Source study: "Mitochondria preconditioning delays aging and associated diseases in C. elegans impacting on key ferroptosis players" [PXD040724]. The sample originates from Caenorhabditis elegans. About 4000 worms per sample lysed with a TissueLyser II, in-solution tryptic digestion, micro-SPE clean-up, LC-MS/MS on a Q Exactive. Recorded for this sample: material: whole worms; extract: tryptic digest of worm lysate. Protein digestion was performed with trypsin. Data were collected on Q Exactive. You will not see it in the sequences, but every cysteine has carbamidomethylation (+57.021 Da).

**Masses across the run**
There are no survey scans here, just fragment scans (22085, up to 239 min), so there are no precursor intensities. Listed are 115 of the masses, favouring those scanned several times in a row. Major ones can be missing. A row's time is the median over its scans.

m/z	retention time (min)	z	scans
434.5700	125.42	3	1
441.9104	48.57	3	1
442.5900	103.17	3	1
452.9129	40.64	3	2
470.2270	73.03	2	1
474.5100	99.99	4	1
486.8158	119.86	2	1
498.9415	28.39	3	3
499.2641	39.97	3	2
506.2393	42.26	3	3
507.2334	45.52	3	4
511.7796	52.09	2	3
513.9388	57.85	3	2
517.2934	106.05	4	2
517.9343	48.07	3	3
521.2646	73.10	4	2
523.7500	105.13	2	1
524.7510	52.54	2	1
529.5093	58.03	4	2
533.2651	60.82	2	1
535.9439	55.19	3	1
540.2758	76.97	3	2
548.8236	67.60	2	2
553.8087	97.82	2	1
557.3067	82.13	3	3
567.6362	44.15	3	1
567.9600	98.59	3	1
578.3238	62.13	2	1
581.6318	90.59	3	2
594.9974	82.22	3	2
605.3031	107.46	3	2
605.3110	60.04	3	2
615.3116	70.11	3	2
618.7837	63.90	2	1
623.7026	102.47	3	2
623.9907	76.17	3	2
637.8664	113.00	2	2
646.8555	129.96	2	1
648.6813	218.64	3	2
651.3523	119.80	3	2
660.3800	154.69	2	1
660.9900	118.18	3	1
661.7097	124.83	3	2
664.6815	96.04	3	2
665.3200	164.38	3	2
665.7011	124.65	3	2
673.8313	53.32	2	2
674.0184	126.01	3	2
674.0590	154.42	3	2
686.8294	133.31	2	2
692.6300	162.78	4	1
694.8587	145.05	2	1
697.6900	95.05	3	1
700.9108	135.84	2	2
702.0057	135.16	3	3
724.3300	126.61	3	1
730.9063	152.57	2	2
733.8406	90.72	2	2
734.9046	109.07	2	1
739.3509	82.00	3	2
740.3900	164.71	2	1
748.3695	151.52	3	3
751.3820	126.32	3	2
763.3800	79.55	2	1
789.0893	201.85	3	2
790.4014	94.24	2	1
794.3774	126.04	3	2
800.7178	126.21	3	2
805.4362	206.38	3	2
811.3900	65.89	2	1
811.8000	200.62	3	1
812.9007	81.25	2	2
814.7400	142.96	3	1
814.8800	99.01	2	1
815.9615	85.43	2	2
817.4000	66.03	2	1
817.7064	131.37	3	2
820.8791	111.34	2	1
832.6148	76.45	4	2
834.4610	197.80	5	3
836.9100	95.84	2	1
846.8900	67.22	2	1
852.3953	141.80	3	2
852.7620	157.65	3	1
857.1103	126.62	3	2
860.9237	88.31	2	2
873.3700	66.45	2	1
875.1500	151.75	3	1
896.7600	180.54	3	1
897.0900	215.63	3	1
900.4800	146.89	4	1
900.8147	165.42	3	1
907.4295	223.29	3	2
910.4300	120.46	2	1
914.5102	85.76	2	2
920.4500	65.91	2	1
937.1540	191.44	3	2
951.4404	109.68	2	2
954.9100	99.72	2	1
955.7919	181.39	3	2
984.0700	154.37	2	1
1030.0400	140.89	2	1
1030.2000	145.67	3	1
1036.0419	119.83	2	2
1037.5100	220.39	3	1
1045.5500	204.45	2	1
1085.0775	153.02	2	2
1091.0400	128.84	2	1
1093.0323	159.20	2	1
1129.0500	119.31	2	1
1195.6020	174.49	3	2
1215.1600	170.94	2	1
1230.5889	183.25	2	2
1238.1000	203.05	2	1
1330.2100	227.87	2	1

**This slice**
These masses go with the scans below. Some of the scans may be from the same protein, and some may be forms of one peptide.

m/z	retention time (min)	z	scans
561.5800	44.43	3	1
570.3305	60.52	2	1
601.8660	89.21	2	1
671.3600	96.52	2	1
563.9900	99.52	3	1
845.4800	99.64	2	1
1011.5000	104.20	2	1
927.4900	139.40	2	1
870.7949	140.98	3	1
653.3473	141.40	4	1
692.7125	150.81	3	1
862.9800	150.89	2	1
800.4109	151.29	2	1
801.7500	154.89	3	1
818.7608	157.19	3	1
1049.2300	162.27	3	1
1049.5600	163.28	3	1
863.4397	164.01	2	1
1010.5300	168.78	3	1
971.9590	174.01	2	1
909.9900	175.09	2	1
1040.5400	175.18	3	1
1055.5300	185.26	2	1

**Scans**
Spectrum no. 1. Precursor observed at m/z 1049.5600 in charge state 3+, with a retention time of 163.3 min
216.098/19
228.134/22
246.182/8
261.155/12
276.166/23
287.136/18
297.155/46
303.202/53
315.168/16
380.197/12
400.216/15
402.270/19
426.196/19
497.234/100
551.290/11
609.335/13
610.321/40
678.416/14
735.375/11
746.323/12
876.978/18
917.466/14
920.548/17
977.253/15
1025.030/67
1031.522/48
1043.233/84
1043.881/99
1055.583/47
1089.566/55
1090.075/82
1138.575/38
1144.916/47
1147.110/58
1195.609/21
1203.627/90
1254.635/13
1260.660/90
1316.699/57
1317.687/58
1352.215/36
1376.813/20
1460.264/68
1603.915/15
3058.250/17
Ion assignments:
y2 +VK: 246.182
y3 +G: 303.202
y4 +V: 402.270
y6 +YI: 678.416
y8 +EL: 920.548
y12: 1376.813
y14 +VQ: 1603.915
y18++: 1025.030
y19++ +E: 1089.566
y21++ +DL: 1203.627
y23++ +LI: 1316.699
y24++ +A: 1352.215
b2 +QV: 228.134
b3 +S: 315.168
b3-H2O: 297.155
b4-NH3: 426.196
b5-NH3: 497.234
b6-H2O: 609.335
b6-NH3: 610.321
precursor-H2O+++: 1043.233
int(SQ): 216.098
int(SQA): 287.136
int(SQAL): 400.216
y19++ iso1: 1090.075
Leading candidate: QVSQALIDLETNDDVQSQLKELYIVGVK picked at isotope +1
How sure: 98%
Other possibilities: nothing close

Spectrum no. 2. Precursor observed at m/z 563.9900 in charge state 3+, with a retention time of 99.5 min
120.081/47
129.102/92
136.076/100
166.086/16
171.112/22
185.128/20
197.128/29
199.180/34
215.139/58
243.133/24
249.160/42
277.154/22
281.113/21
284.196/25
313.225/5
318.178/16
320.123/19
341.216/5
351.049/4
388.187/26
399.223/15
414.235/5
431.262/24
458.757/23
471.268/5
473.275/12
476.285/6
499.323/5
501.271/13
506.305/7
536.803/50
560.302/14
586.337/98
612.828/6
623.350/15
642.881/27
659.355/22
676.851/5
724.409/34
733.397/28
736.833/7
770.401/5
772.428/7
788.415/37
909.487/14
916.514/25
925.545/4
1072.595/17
Ion assignments:
y3 +GNK: 318.178
y4 +L: 431.262
y5 +E: 560.302
y7 +EV: 788.415
y8 +K: 916.514
y8++: 458.757
y10 +GV: 1072.595
y10++: 536.803
y11++ +V: 586.337
y12++ +I: 642.881
y13++ +Y: 724.409
b2 +EL: 243.133
b14++: 772.428
y1-H2O: 129.102
y4-NH3: 414.235
y7-H2O: 770.401
b3-H2O: 388.187
b4-H2O: 501.271
a2: 215.139
int(LG): 171.112
int(LY-CO): 249.160
int(LY): 277.154
int(VELG): 399.223
imm. Y: 136.076
Leading candidate: ELYIVGVKEVELGNK
How sure: 90%
Other possibilities: nothing close

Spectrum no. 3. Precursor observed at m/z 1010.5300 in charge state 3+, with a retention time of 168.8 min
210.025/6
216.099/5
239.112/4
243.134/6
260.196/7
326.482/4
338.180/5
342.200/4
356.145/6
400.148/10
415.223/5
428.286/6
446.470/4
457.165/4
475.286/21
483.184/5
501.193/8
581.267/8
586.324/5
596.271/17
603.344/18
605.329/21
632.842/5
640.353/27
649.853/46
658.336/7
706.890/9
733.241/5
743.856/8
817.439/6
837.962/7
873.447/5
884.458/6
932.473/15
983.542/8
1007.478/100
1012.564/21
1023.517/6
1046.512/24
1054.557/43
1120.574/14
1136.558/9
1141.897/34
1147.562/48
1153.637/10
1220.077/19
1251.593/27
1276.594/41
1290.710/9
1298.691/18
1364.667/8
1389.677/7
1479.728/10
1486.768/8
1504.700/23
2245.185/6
Ion assignments:
y2 +LK: 260.196
y4 +SQ: 475.286
y5 +Q: 603.344
y7 +DV: 817.439
y8 +D: 932.473
y9 +N: 1046.512
y10 +T: 1147.562
y11 +E: 1276.594
y12 +L: 1389.677
y13 +D: 1504.700
b4: 415.223
b9: 1012.564
b12 +SQA: 1298.691
b12++: 649.853
y5-NH3: 586.324
y13-H2O++: 743.856
b11-H2O++: 605.329
int(SQ): 216.099
int(EI): 243.134
int(LID): 342.200
Leading candidate: VVSEIEKQVSQALIDLETNDDVQSQLK picked at isotope +1
How sure: 99%
Other possibilities: nothing close

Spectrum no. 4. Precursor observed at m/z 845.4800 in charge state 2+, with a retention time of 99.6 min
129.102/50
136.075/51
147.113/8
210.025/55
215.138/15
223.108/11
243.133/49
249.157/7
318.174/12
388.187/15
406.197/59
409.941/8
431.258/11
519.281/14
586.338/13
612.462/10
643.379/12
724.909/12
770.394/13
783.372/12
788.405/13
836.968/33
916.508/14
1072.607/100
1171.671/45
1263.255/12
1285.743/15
The same neutral mass as scan 2, in a different charge state and at about the same time. Recurring here: that scan's b2, y3, y4, y8, y10 and y11++.
Ion assignments:
y1 +K: 147.113
y3 +GN: 318.174
y4 +L: 431.258
y8: 916.508
y10 +GV: 1072.607
y11 +V: 1171.671
y11++: 586.338
b2 +EL: 243.133
b3 +Y: 406.197
b4 +I: 519.281
y1-H2O: 129.102
b3-H2O: 388.187
a2: 215.138
precursor-NH3++: 836.968
imm. Y: 136.075
Leading candidate: ELYIVGVKEVELGNK
How sure: 99%
Other possibilities: nothing close

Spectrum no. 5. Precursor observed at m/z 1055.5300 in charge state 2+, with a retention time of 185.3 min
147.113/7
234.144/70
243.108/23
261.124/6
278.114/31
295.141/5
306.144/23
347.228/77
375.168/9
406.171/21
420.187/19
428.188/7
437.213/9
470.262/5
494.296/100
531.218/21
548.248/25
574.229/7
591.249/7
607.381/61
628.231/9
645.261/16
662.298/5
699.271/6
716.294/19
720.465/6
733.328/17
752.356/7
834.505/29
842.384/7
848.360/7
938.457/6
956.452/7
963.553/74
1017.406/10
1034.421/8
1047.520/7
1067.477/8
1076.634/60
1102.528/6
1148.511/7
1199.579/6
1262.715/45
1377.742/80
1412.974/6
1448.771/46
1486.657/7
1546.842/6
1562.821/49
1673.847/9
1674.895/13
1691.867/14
Ion assignments:
y1 +K: 147.113
y2 +S: 234.144
y3 +L: 347.228
y4 +F: 494.296
y5 +L: 607.381
y6 +L: 720.465
y7 +N: 834.505
y8 +E: 963.553
y9 +I: 1076.634
y10 +W: 1262.715
y11 +D: 1377.742
y12 +A: 1448.771
y13 +N: 1562.821
b3 +AAY: 306.144
b4 +N: 420.187
b5 +Q: 548.248
b7 +NA: 733.328
b8 +D: 848.360
b9 +W: 1034.421
y14-NH3: 1673.847
b5-NH3: 531.218
b6-NH3: 645.261
b7-NH3: 716.294
b9-NH3: 1017.406
b13-NH3: 1486.657
int(NQ): 243.108
int(YN): 278.114
int(YNQ): 406.171
int(NQNA): 428.188
int(IENL): 470.262
Leading candidate: AAYNQNADWIENLLFLSK
How sure: 99%
Other possibilities: nothing close

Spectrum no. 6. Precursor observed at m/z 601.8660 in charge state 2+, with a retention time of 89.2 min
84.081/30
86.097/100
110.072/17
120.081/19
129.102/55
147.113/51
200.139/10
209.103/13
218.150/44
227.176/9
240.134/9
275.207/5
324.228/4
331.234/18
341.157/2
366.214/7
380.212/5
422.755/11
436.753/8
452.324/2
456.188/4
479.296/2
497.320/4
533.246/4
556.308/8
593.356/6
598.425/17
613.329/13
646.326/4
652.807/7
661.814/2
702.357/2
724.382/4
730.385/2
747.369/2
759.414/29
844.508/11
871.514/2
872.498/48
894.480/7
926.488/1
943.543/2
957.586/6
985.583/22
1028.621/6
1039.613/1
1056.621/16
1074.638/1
Ion assignments:
y1 +K: 147.113
y2 +A: 218.150
y3 +L: 331.234
b5: 533.246
b6 +I: 646.326
b7 +L: 759.414
b7++: 380.212
b8 +I: 872.498
b8++: 436.753
b9 +L: 985.583
b10 +A: 1056.621
y1-H2O: 129.102
y2-H2O: 200.139
a8: 844.508
a9: 957.586
a10: 1028.621
precursor-NH3++: 593.356
int(IL): 227.176
imm. K-NH3: 84.081
imm. L/I: 86.097
imm. F: 120.081
Leading candidate: FGGRDILILAK
How sure: 99%
Other possibilities: nothing close

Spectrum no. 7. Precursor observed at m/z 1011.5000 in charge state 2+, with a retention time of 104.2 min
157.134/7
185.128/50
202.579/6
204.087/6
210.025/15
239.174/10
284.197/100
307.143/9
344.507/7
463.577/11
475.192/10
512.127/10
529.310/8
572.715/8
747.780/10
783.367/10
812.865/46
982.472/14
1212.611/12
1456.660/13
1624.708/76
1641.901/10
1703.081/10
Ion assignments:
y2 +CK: 307.143
y6: 783.367
y8 +AQ: 982.472
y13: 1456.660
y15 +PA: 1624.708
y15++: 812.865
b2 +AI: 185.128
b3 +V: 284.197
a2: 157.134
Leading candidate: AIVLPAASSNDAQFVTECK picked at isotope +1
How sure: 90%
Other possibilities: nothing close

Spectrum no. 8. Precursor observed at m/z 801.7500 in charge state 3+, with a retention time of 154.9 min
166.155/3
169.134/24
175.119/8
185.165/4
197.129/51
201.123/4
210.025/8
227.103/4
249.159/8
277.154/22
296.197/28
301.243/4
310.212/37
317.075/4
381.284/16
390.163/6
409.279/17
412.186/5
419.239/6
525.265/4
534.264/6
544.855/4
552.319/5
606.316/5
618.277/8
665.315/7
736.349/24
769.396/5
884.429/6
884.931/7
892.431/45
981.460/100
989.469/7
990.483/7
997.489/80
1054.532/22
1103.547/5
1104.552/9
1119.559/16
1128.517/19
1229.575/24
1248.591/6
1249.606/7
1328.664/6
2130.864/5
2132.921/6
Ion assignments:
y1 +R: 175.119
y3 +ML: 419.239
y4 +D: 534.264
y5 +M: 665.315
y6 +A: 736.349
y8 +GV: 892.431
y10 +NI: 1119.559
y11 +E: 1248.591
y15++: 884.429
y17++ +PE: 997.489
y19++ +VL: 1103.547
b2 +VP: 197.129
b3 +V: 296.197
b4 +L: 409.279
a2: 169.134
a4: 381.284
int(PE): 227.103
int(YL-CO): 249.159
int(YL): 277.154
int(PVL): 310.212
int(PEY): 390.163
int(PEYLD): 618.277
y15++ iso1: 884.931
Leading candidate: VPVLPEYLDKENIGVAMDMLR picked at isotope +1
How sure: 99%
Other possibilities: nothing close

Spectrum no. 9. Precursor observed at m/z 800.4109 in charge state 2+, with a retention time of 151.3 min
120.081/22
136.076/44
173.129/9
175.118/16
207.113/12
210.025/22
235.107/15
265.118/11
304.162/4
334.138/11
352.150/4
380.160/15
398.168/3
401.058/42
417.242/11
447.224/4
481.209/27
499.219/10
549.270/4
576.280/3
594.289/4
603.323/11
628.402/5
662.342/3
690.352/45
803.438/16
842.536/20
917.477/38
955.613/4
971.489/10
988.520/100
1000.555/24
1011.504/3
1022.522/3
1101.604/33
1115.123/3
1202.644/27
Ion assignments:
y1 +R: 175.118
y2 +E: 304.162
y3 +L: 417.242
y4 +W: 603.323
y5 +S: 690.352
y6 +L: 803.438
y7 +N: 917.477
y8 +A: 988.520
y9 +I: 1101.604
y10 +T: 1202.644
b2 +FS: 235.107
b3 +Y: 398.168
b4 +T: 499.219
y8-NH3: 971.489
b3-H2O: 380.160
b4-H2O: 481.209
b5-H2O: 594.289
a2: 207.113
int(YT): 265.118
int(SYT-H2O): 334.138
int(SYT): 352.150
imm. F: 120.081
imm. Y: 136.076
Leading candidate: FSYTIANLSWLER
How sure: 99%
Other possibilities: nothing close

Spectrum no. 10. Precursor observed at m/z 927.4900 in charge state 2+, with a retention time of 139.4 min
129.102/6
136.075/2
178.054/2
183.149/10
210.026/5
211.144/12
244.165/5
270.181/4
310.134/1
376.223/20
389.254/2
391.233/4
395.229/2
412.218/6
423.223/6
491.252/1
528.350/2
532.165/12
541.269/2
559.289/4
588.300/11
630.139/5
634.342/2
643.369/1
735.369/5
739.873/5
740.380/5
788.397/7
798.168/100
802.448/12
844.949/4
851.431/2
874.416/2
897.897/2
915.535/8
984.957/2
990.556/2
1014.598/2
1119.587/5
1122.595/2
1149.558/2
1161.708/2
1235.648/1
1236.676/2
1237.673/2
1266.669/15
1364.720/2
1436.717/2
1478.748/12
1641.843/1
Ion assignments:
y3 +PIF: 376.223
y4 +D: 491.252
y5 +P: 588.300
y6 +F: 735.369
b5: 528.350
b6 +D: 643.369
b9 +VTF: 990.556
b10 +E: 1119.587
b11 +F: 1266.669
b13 +PD: 1478.748
b13++: 739.873
b14++ +P: 788.397
b15++ +I: 844.949
y12-H2O: 1436.717
int(PDPI): 423.223
b13++ iso1: 740.380
Leading candidate: KLTGKDVTFEFPDPIF
How sure: 99%
Other possibilities: nothing close

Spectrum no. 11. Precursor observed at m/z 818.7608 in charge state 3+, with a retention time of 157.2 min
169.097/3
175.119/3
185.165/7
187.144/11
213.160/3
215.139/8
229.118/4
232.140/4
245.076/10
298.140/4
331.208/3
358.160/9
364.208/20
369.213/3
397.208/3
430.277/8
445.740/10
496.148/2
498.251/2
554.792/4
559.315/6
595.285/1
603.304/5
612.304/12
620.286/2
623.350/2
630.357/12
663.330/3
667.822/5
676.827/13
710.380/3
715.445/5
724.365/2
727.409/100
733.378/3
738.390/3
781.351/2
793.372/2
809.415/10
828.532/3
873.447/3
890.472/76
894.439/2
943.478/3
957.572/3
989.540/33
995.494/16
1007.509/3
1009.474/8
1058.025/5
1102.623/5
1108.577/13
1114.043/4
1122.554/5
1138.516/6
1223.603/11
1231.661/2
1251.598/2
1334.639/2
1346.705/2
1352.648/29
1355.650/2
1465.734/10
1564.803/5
Ion assignments:
y1 +R: 175.119
y2 +G: 232.140
y3 +V: 331.208
y4 +V: 430.277
y5 +E: 559.315
y6 +A: 630.357
y7 +P: 727.409
y7++: 364.208
y8 +Y: 890.472
y8++: 445.740
y9 +V: 989.540
y10 +L: 1102.623
y11 +E: 1231.661
y12 +D: 1346.705
b2 +TL: 215.139
b6: 623.350
b8 +DA: 809.415
b9 +W: 995.494
b9++: 498.251
b10 +L: 1108.577
b10++: 554.792
b11 +D: 1223.603
b11++: 612.304
b12 +E: 1352.648
b12++: 676.827
b13 +L: 1465.734
b14 +V: 1564.803
y7-NH3: 710.380
y8-NH3: 873.447
b4-H2O: 369.213
b11-H2O++: 603.304
b12-H2O: 1334.639
b12-H2O++: 667.822
b13-H2O++: 724.365
a2: 187.144
int(PA): 169.097
int(LV-CO): 185.165
int(LV): 213.160
int(LD): 229.118
int(DE): 245.076
int(PAE): 298.140
int(LDE): 358.160
int(PAEV): 397.208
Leading candidate: TLTAVHDAWLDELVYPAEVVGR
How sure: 99%
Other possibilities: nothing close

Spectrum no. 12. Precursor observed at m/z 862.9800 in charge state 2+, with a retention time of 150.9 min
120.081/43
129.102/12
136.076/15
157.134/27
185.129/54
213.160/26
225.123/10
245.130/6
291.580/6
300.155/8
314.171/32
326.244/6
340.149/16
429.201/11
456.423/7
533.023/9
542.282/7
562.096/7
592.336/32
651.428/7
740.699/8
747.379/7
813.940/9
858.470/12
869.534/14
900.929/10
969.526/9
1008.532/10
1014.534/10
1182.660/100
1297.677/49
Ion assignments:
y5: 651.428
y7 +FA: 869.534
y10 +PTD: 1182.660
y11 +D: 1297.677
b2 +AL: 185.129
b3 +E: 314.171
b5 +LD: 542.282
a2: 157.134
imm. F: 120.081
Leading candidate: ALELDPTDFALLHLR picked at isotope +1
How sure: 90%
Other possibilities: nothing close

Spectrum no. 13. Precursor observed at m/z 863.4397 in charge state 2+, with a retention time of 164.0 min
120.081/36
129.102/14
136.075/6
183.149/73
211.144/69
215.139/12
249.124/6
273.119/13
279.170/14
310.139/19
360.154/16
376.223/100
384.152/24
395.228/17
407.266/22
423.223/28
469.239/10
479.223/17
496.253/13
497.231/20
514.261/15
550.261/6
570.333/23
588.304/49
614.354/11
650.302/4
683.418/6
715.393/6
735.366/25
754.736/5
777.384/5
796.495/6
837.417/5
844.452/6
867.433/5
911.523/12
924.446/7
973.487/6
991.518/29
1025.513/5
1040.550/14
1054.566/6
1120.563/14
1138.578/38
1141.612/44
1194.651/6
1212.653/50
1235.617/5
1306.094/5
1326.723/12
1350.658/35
Compared with scan 10, the neutral mass is about 128.10 Da lighter. Recurring here: scan 10's y3, y5 and y6. Shifted by that mass: scan 10's b11 to 1138.578 (b10 here), b13 to 1350.658 (b12 here).
Ion assignments:
y2 +IF: 279.170
y3 +P: 376.223
y5 +PD: 588.304
y6 +F: 735.366
b2 +LT: 215.139
b6: 614.354
b7 +T: 715.393
b9 +FE: 991.518
b9++: 496.253
b10 +F: 1138.578
b11 +P: 1235.617
b12 +D: 1350.658
b8-H2O: 844.452
b8-NH3++: 423.223
b9-H2O: 973.487
b10-H2O: 1120.563
int(PI-CO): 183.149
int(PI): 211.144
int(TF): 249.124
int(PDP): 310.139
int(FPD): 360.154
imm. F: 120.081
Leading candidate: LTGKDVTFEFPDPIF
How sure: 99%
Other possibilities: nothing close

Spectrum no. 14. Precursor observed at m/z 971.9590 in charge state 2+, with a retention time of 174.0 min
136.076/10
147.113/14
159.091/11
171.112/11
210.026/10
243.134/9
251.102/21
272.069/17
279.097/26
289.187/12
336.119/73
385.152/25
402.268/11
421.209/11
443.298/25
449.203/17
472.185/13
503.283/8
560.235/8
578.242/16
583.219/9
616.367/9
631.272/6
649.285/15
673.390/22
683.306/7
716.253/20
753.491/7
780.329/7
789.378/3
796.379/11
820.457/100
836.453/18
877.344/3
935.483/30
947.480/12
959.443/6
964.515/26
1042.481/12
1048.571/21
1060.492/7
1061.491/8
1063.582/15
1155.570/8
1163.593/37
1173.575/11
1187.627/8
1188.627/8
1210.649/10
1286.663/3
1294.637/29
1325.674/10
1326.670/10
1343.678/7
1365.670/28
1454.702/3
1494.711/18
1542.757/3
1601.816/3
Ion assignments:
y1 +K: 147.113
y3 +AA: 289.187
y4 +L: 402.268
y8: 820.457
y9 +D: 935.483
y10 +L: 1048.571
y11 +D: 1163.593
y12 +M: 1294.637
y13 +A: 1365.670
y14 +E: 1494.711
b2 +DY: 279.097
b3 +G: 336.119
b4 +L: 449.203
b5 +E: 578.242
b6 +A: 649.285
b7 +M: 780.329
b5-H2O: 560.235
b6-H2O: 631.272
b8-H2O: 877.344
a2: 251.102
a4: 421.209
int(GL): 171.112
int(LE): 243.134
imm. Y: 136.076
Leading candidate: DYGLEAMDLDPSSFLAAK
How sure: 99%
Other possibilities: nothing close

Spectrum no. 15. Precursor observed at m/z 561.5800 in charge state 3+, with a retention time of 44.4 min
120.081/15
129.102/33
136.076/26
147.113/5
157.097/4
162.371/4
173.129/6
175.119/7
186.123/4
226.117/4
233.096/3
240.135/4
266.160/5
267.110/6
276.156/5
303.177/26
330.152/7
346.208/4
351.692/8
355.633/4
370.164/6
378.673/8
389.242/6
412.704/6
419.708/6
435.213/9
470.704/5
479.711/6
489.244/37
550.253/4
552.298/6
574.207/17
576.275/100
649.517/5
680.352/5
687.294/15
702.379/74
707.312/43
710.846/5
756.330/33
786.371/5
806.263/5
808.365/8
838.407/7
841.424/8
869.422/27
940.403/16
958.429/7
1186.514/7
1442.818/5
Ion assignments:
y1 +R: 175.119
y2 +Q: 303.177
y4 +GE: 489.244
y5 +S: 576.275
y6 +M: 707.312
y7 +T: 808.365
b4: 574.207
b5 +L: 687.294
b8-H2O++: 479.711
int(TM): 233.096
int(HE): 267.110
imm. F: 120.081
Leading candidate: FCHELSTTMSGEQR
How sure: 99%
Other possibilities: nothing close

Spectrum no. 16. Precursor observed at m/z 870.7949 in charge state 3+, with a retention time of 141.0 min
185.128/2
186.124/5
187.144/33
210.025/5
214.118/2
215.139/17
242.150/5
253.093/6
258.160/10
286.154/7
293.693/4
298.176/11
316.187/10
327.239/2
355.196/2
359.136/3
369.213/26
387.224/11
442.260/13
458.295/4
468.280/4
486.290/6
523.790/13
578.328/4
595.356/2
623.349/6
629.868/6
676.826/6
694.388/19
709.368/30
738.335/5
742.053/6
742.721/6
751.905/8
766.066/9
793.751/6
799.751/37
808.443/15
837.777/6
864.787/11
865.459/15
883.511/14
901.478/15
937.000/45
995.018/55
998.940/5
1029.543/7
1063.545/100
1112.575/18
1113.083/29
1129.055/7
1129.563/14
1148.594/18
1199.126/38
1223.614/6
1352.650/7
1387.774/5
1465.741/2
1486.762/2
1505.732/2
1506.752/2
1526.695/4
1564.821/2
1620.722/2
Relative to scan 11, the neutral mass is about 156.10 Da heavier. The peaks in common include that scan's b2, b6, b11, b12, b12++, b13 and b14. Shifted by that mass, divided by the ion's charge: scan 11's y7 to 883.511 (y8 here), y7++ to 442.260 (y8++ here), y8++ to 523.790 (y9++ here), y11 to 1387.774 (y12 here).
Ion assignments:
y5++: 293.693
y8 +PAE: 883.511
y8++: 442.260
y9++ +Y: 523.790
y11++ +LV: 629.868
y12 +E: 1387.774
y12++: 694.388
y13++ +D: 751.905
y14++ +L: 808.443
y15++ +W: 901.478
y16++ +A: 937.000
y19++ +VHD: 1112.575
b2 +TL: 215.139
b3 +T: 316.187
b4 +A: 387.224
b5 +V: 486.290
b6 +H: 623.349
b11: 1223.614
b12 +E: 1352.650
b12++: 676.826
b13 +L: 1465.741
b14 +V: 1564.821
y9-NH3: 1029.543
b3-H2O: 298.176
b4-H2O: 369.213
b5-H2O: 468.280
a2: 187.144
a5: 458.295
a6: 595.356
precursor-H2O+++: 864.787
int(HD): 253.093
y19++ iso1: 1113.083
Leading candidate: TLTAVHDAWLDELVYPAEVVGRR
How sure: 99%
Other possibilities: nothing close

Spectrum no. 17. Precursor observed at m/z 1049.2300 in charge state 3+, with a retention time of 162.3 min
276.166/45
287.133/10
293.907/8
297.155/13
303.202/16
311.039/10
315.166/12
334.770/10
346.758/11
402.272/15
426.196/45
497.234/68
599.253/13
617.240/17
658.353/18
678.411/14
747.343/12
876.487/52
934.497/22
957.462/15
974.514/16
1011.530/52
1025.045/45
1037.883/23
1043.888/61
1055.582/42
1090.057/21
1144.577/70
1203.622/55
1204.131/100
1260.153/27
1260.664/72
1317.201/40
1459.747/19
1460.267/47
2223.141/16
Ion assignments:
y3 +GVK: 303.202
y4 +V: 402.272
y6 +YI: 678.411
y17++: 974.514
y18++ +T: 1025.045
y21++ +DLE: 1203.622
y22++ +I: 1260.153
y26++: 1459.747
b3 +QVS: 315.166
b3-H2O: 297.155
b4-NH3: 426.196
b5-NH3: 497.234
int(SQA): 287.133
y21++ iso1: 1204.131
y22++ iso1: 1260.664
Leading candidate: QVSQALIDLETNDDVQSQLKELYIVGVK
How sure: 90%
Other possibilities: nothing close

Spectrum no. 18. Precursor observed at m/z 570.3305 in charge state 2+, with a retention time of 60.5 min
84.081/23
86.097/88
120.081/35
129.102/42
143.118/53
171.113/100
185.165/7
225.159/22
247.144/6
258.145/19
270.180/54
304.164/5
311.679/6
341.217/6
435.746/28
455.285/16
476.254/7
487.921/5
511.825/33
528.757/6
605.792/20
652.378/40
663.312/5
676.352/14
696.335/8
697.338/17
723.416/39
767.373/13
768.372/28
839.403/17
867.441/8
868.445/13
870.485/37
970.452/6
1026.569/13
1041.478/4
Ion assignments:
y5: 652.378
y6 +A: 723.416
y7 +F: 870.485
y7++: 435.746
y9 +GV: 1026.569
b2 +IG: 171.113
b3 +V: 270.180
y1-H2O: 129.102
a2: 143.118
int(VF): 247.144
int(ASV): 258.145
int(GVF): 304.164
imm. K-NH3: 84.081
imm. L/I: 86.097
imm. F: 120.081
Leading candidate: IGVFASVYRK
How sure: 99%
Other possibilities: nothing close

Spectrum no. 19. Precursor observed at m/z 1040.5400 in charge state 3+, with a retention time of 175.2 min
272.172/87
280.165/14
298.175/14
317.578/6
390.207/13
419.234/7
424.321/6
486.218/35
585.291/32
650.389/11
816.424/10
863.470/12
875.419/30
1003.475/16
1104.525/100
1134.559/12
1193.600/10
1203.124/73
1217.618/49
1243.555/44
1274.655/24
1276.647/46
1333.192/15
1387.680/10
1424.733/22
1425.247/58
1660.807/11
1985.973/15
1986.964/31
Ion assignments:
y3 +SQR: 390.207
y7: 875.419
y8 +Q: 1003.475
y9 +T: 1104.525
y10 +I: 1217.618
y14: 1660.807
y17 +PID: 1985.973
y25++: 1424.733
y21-H2O++: 1193.600
int(PSL-H2O): 280.165
int(PSL): 298.175
int(NEEL): 486.218
y17 iso1: 1986.964
Leading candidate: SIAPSLFPALHPIDWSGIITQNEELSQR
How sure: 90%
Other possibilities: nothing close

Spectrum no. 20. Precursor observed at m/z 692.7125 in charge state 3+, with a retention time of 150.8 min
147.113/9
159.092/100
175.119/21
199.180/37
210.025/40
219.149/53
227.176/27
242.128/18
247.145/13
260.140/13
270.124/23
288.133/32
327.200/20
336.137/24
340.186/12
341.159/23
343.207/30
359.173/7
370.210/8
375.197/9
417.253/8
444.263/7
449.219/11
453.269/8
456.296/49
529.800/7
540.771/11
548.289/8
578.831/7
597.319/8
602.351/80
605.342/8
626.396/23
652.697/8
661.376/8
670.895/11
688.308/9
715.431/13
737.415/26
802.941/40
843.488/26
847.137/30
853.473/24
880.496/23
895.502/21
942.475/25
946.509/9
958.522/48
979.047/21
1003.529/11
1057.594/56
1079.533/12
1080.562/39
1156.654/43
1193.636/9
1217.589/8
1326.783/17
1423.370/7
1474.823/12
Ion assignments:
y1 +K: 147.113
y5: 602.351
y6 +L: 715.431
y7 +Q: 843.488
y8 +D: 958.522
y9 +V: 1057.594
y10 +V: 1156.654
y10++: 578.831
y12 +GL: 1326.783
y13++ +F: 737.415
y14++ +M: 802.941
b2 +WT: 288.133
b3 +A: 359.173
b2-H2O: 270.124
b3-H2O: 341.159
a2: 260.140
int(PTK): 327.200
int(MFG): 336.137
int(IMFG): 449.219
imm. W: 159.092
Leading candidate: WTAIMFGLVVDQLPTKEK
How sure: 99%
Other possibilities: nothing close

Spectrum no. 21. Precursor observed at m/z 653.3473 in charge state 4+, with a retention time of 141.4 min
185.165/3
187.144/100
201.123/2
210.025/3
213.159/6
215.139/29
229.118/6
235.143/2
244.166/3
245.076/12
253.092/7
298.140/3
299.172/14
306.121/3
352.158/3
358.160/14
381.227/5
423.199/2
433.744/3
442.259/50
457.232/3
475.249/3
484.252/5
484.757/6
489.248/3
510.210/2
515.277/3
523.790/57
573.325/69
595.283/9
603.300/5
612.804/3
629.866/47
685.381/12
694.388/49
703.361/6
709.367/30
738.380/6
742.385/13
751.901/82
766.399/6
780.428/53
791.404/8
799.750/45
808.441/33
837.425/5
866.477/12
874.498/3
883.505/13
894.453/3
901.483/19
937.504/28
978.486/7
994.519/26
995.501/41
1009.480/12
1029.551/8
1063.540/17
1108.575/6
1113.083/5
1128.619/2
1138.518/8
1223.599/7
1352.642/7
The same neutral mass as scan 16, at another charge and at about the same time. Recurring here: scan 16's y8, y8++, y9++, y11++, y12++, y13++, y14++ and y15++.
Ion assignments:
y8: 883.505
y8++: 442.259
y9++ +Y: 523.790
y10++ +V: 573.325
y11++ +L: 629.866
y12++ +E: 694.388
y13++ +D: 751.901
y14++ +L: 808.441
y15++ +W: 901.483
y17++ +DA: 994.519
b2 +TL: 215.139
b7: 738.380
b9 +AW: 995.501
b10 +L: 1108.575
b11 +D: 1223.599
b12 +E: 1352.642
y8-NH3: 866.477
y8-NH3++: 433.744
y9-NH3: 1029.551
y9-NH3++: 515.277
y10-NH3: 1128.619
y12-H2O++: 685.381
b8-H2O: 791.404
b9-H2O++: 489.248
b11-H2O++: 603.300
a2: 187.144
int(LV-CO): 185.165
int(LD-CO): 201.123
int(LV): 213.159
int(LD): 229.118
int(DE): 245.076
int(HD): 253.092
int(PAE): 298.140
int(LDE): 358.160
int(AVHD): 423.199
int(DELV): 457.232
int(HDAW): 510.210
Leading candidate: TLTAVHDAWLDELVYPAEVVGRR
How sure: 99%
Other possibilities: nothing close

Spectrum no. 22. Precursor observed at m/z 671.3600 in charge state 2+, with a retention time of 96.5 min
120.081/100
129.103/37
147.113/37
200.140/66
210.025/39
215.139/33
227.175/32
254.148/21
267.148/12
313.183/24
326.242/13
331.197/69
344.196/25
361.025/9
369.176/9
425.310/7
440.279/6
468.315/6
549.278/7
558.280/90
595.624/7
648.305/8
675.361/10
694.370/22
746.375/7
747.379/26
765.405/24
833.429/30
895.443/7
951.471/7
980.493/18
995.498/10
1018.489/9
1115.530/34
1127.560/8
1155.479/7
Ion assignments:
y1 +K: 147.113
y3 +PS: 331.197
y7: 675.361
y9 +GT: 833.429
y10 +F: 980.493
y11 +F: 1127.560
b2 +LT: 215.139
y1-H2O: 129.103
y3-H2O: 313.183
b3-H2O: 344.196
imm. F: 120.081
Leading candidate: LTFFGTSSAVPSK
How sure: 99%
Other possibilities: nothing close

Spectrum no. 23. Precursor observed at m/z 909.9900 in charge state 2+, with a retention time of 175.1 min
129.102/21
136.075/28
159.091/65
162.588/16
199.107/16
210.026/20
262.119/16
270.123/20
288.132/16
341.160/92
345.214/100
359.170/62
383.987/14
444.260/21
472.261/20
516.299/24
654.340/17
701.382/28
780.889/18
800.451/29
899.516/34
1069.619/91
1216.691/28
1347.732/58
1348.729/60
Compared with scan 20, the neutral mass is about 257.15 Da lighter. Shared peaks include that scan's b2 and b3. Moved by the same mass: scan 20's y8 to 701.382 (y6 here), y9 to 800.451 (y7 here), y10 to 899.516 (y8 here), y12 to 1069.619 (y10 here).
Ion assignments:
y3 +PTK: 345.214
y6 +DQL: 701.382
y7 +V: 800.451
y8 +V: 899.516
y10 +GL: 1069.619
y11 +F: 1216.691
y12 +M: 1347.732
b2 +WT: 288.132
b3 +A: 359.170
b4 +I: 472.261
y1-H2O: 129.102
b2-H2O: 270.123
b3-H2O: 341.160
a4: 444.260
int(PT): 199.107
imm. W: 159.091
y12 iso1: 1348.729
Leading candidate: WTAIMFGLVVDQLPTK
How sure: 99%
Other possibilities: nothing close

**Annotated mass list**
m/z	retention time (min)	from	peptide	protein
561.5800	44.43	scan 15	FCHELSTTMSGEQR	rmd-1
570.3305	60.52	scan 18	IGVFASVYRK	rps-7
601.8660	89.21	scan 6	FGGRDILILAK	rps-7
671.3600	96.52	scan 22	LTFFGTSSAVPSK	hoe-1
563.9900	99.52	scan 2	ELYIVGVKEVELGNK	rps-7
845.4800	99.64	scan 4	ELYIVGVKEVELGNK	rps-7
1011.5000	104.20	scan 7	AIVLPAASSNDAQFVTECK picked at isotope +1	rmd-1
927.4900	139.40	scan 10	KLTGKDVTFEFPDPIF	rps-7
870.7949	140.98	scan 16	TLTAVHDAWLDELVYPAEVVGRR	rps-7
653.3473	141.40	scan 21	TLTAVHDAWLDELVYPAEVVGRR	rps-7
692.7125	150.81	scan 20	WTAIMFGLVVDQLPTKEK	rmd-1
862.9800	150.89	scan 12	ALELDPTDFALLHLR picked at isotope +1	rmd-1
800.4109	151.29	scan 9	FSYTIANLSWLER	rmd-1
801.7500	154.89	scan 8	VPVLPEYLDKENIGVAMDMLR picked at isotope +1	hoe-1
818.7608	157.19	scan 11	TLTAVHDAWLDELVYPAEVVGR	rps-7
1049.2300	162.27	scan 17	QVSQALIDLETNDDVQSQLKELYIVGVK	rps-7
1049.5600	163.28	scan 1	QVSQALIDLETNDDVQSQLKELYIVGVK picked at isotope +1	rps-7
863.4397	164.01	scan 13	LTGKDVTFEFPDPIF	rps-7
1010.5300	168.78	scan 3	VVSEIEKQVSQALIDLETNDDVQSQLK picked at isotope +1	rps-7
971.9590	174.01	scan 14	DYGLEAMDLDPSSFLAAK	rmd-1
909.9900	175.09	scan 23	WTAIMFGLVVDQLPTK	rmd-1
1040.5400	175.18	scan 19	SIAPSLFPALHPIDWSGIITQNEELSQR	hoe-1
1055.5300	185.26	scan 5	AAYNQNADWIENLLFLSK	rmd-1

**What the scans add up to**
- Scans 1, 2, 3, 4, 6, 10, 11, 13, 16, 17, 18 and 21: 9 peptides of Small ribosomal subunit protein eS7 (rps-7, Q23312). These scans cover residues 15-56, 86-96, 121-143 and 170-194 of its 194 residues.
- Scans 5, 7, 9, 12, 14, 15, 20 and 23: 8 peptides of Regulator of microtubule dynamics protein 1 (rmd-1, P34560). These scans cover residues 43-56, 65-100, 114-128, 131-143, 167-184 and 202-220 of its 226 residues.
- Scans 8, 19 and 22: 3 peptides of Zinc phosphodiesterase ELAC protein 2 homolog (hoe-1, O44476). These scans cover residues 403-430, 494-506 and 763-783 of its 833 residues.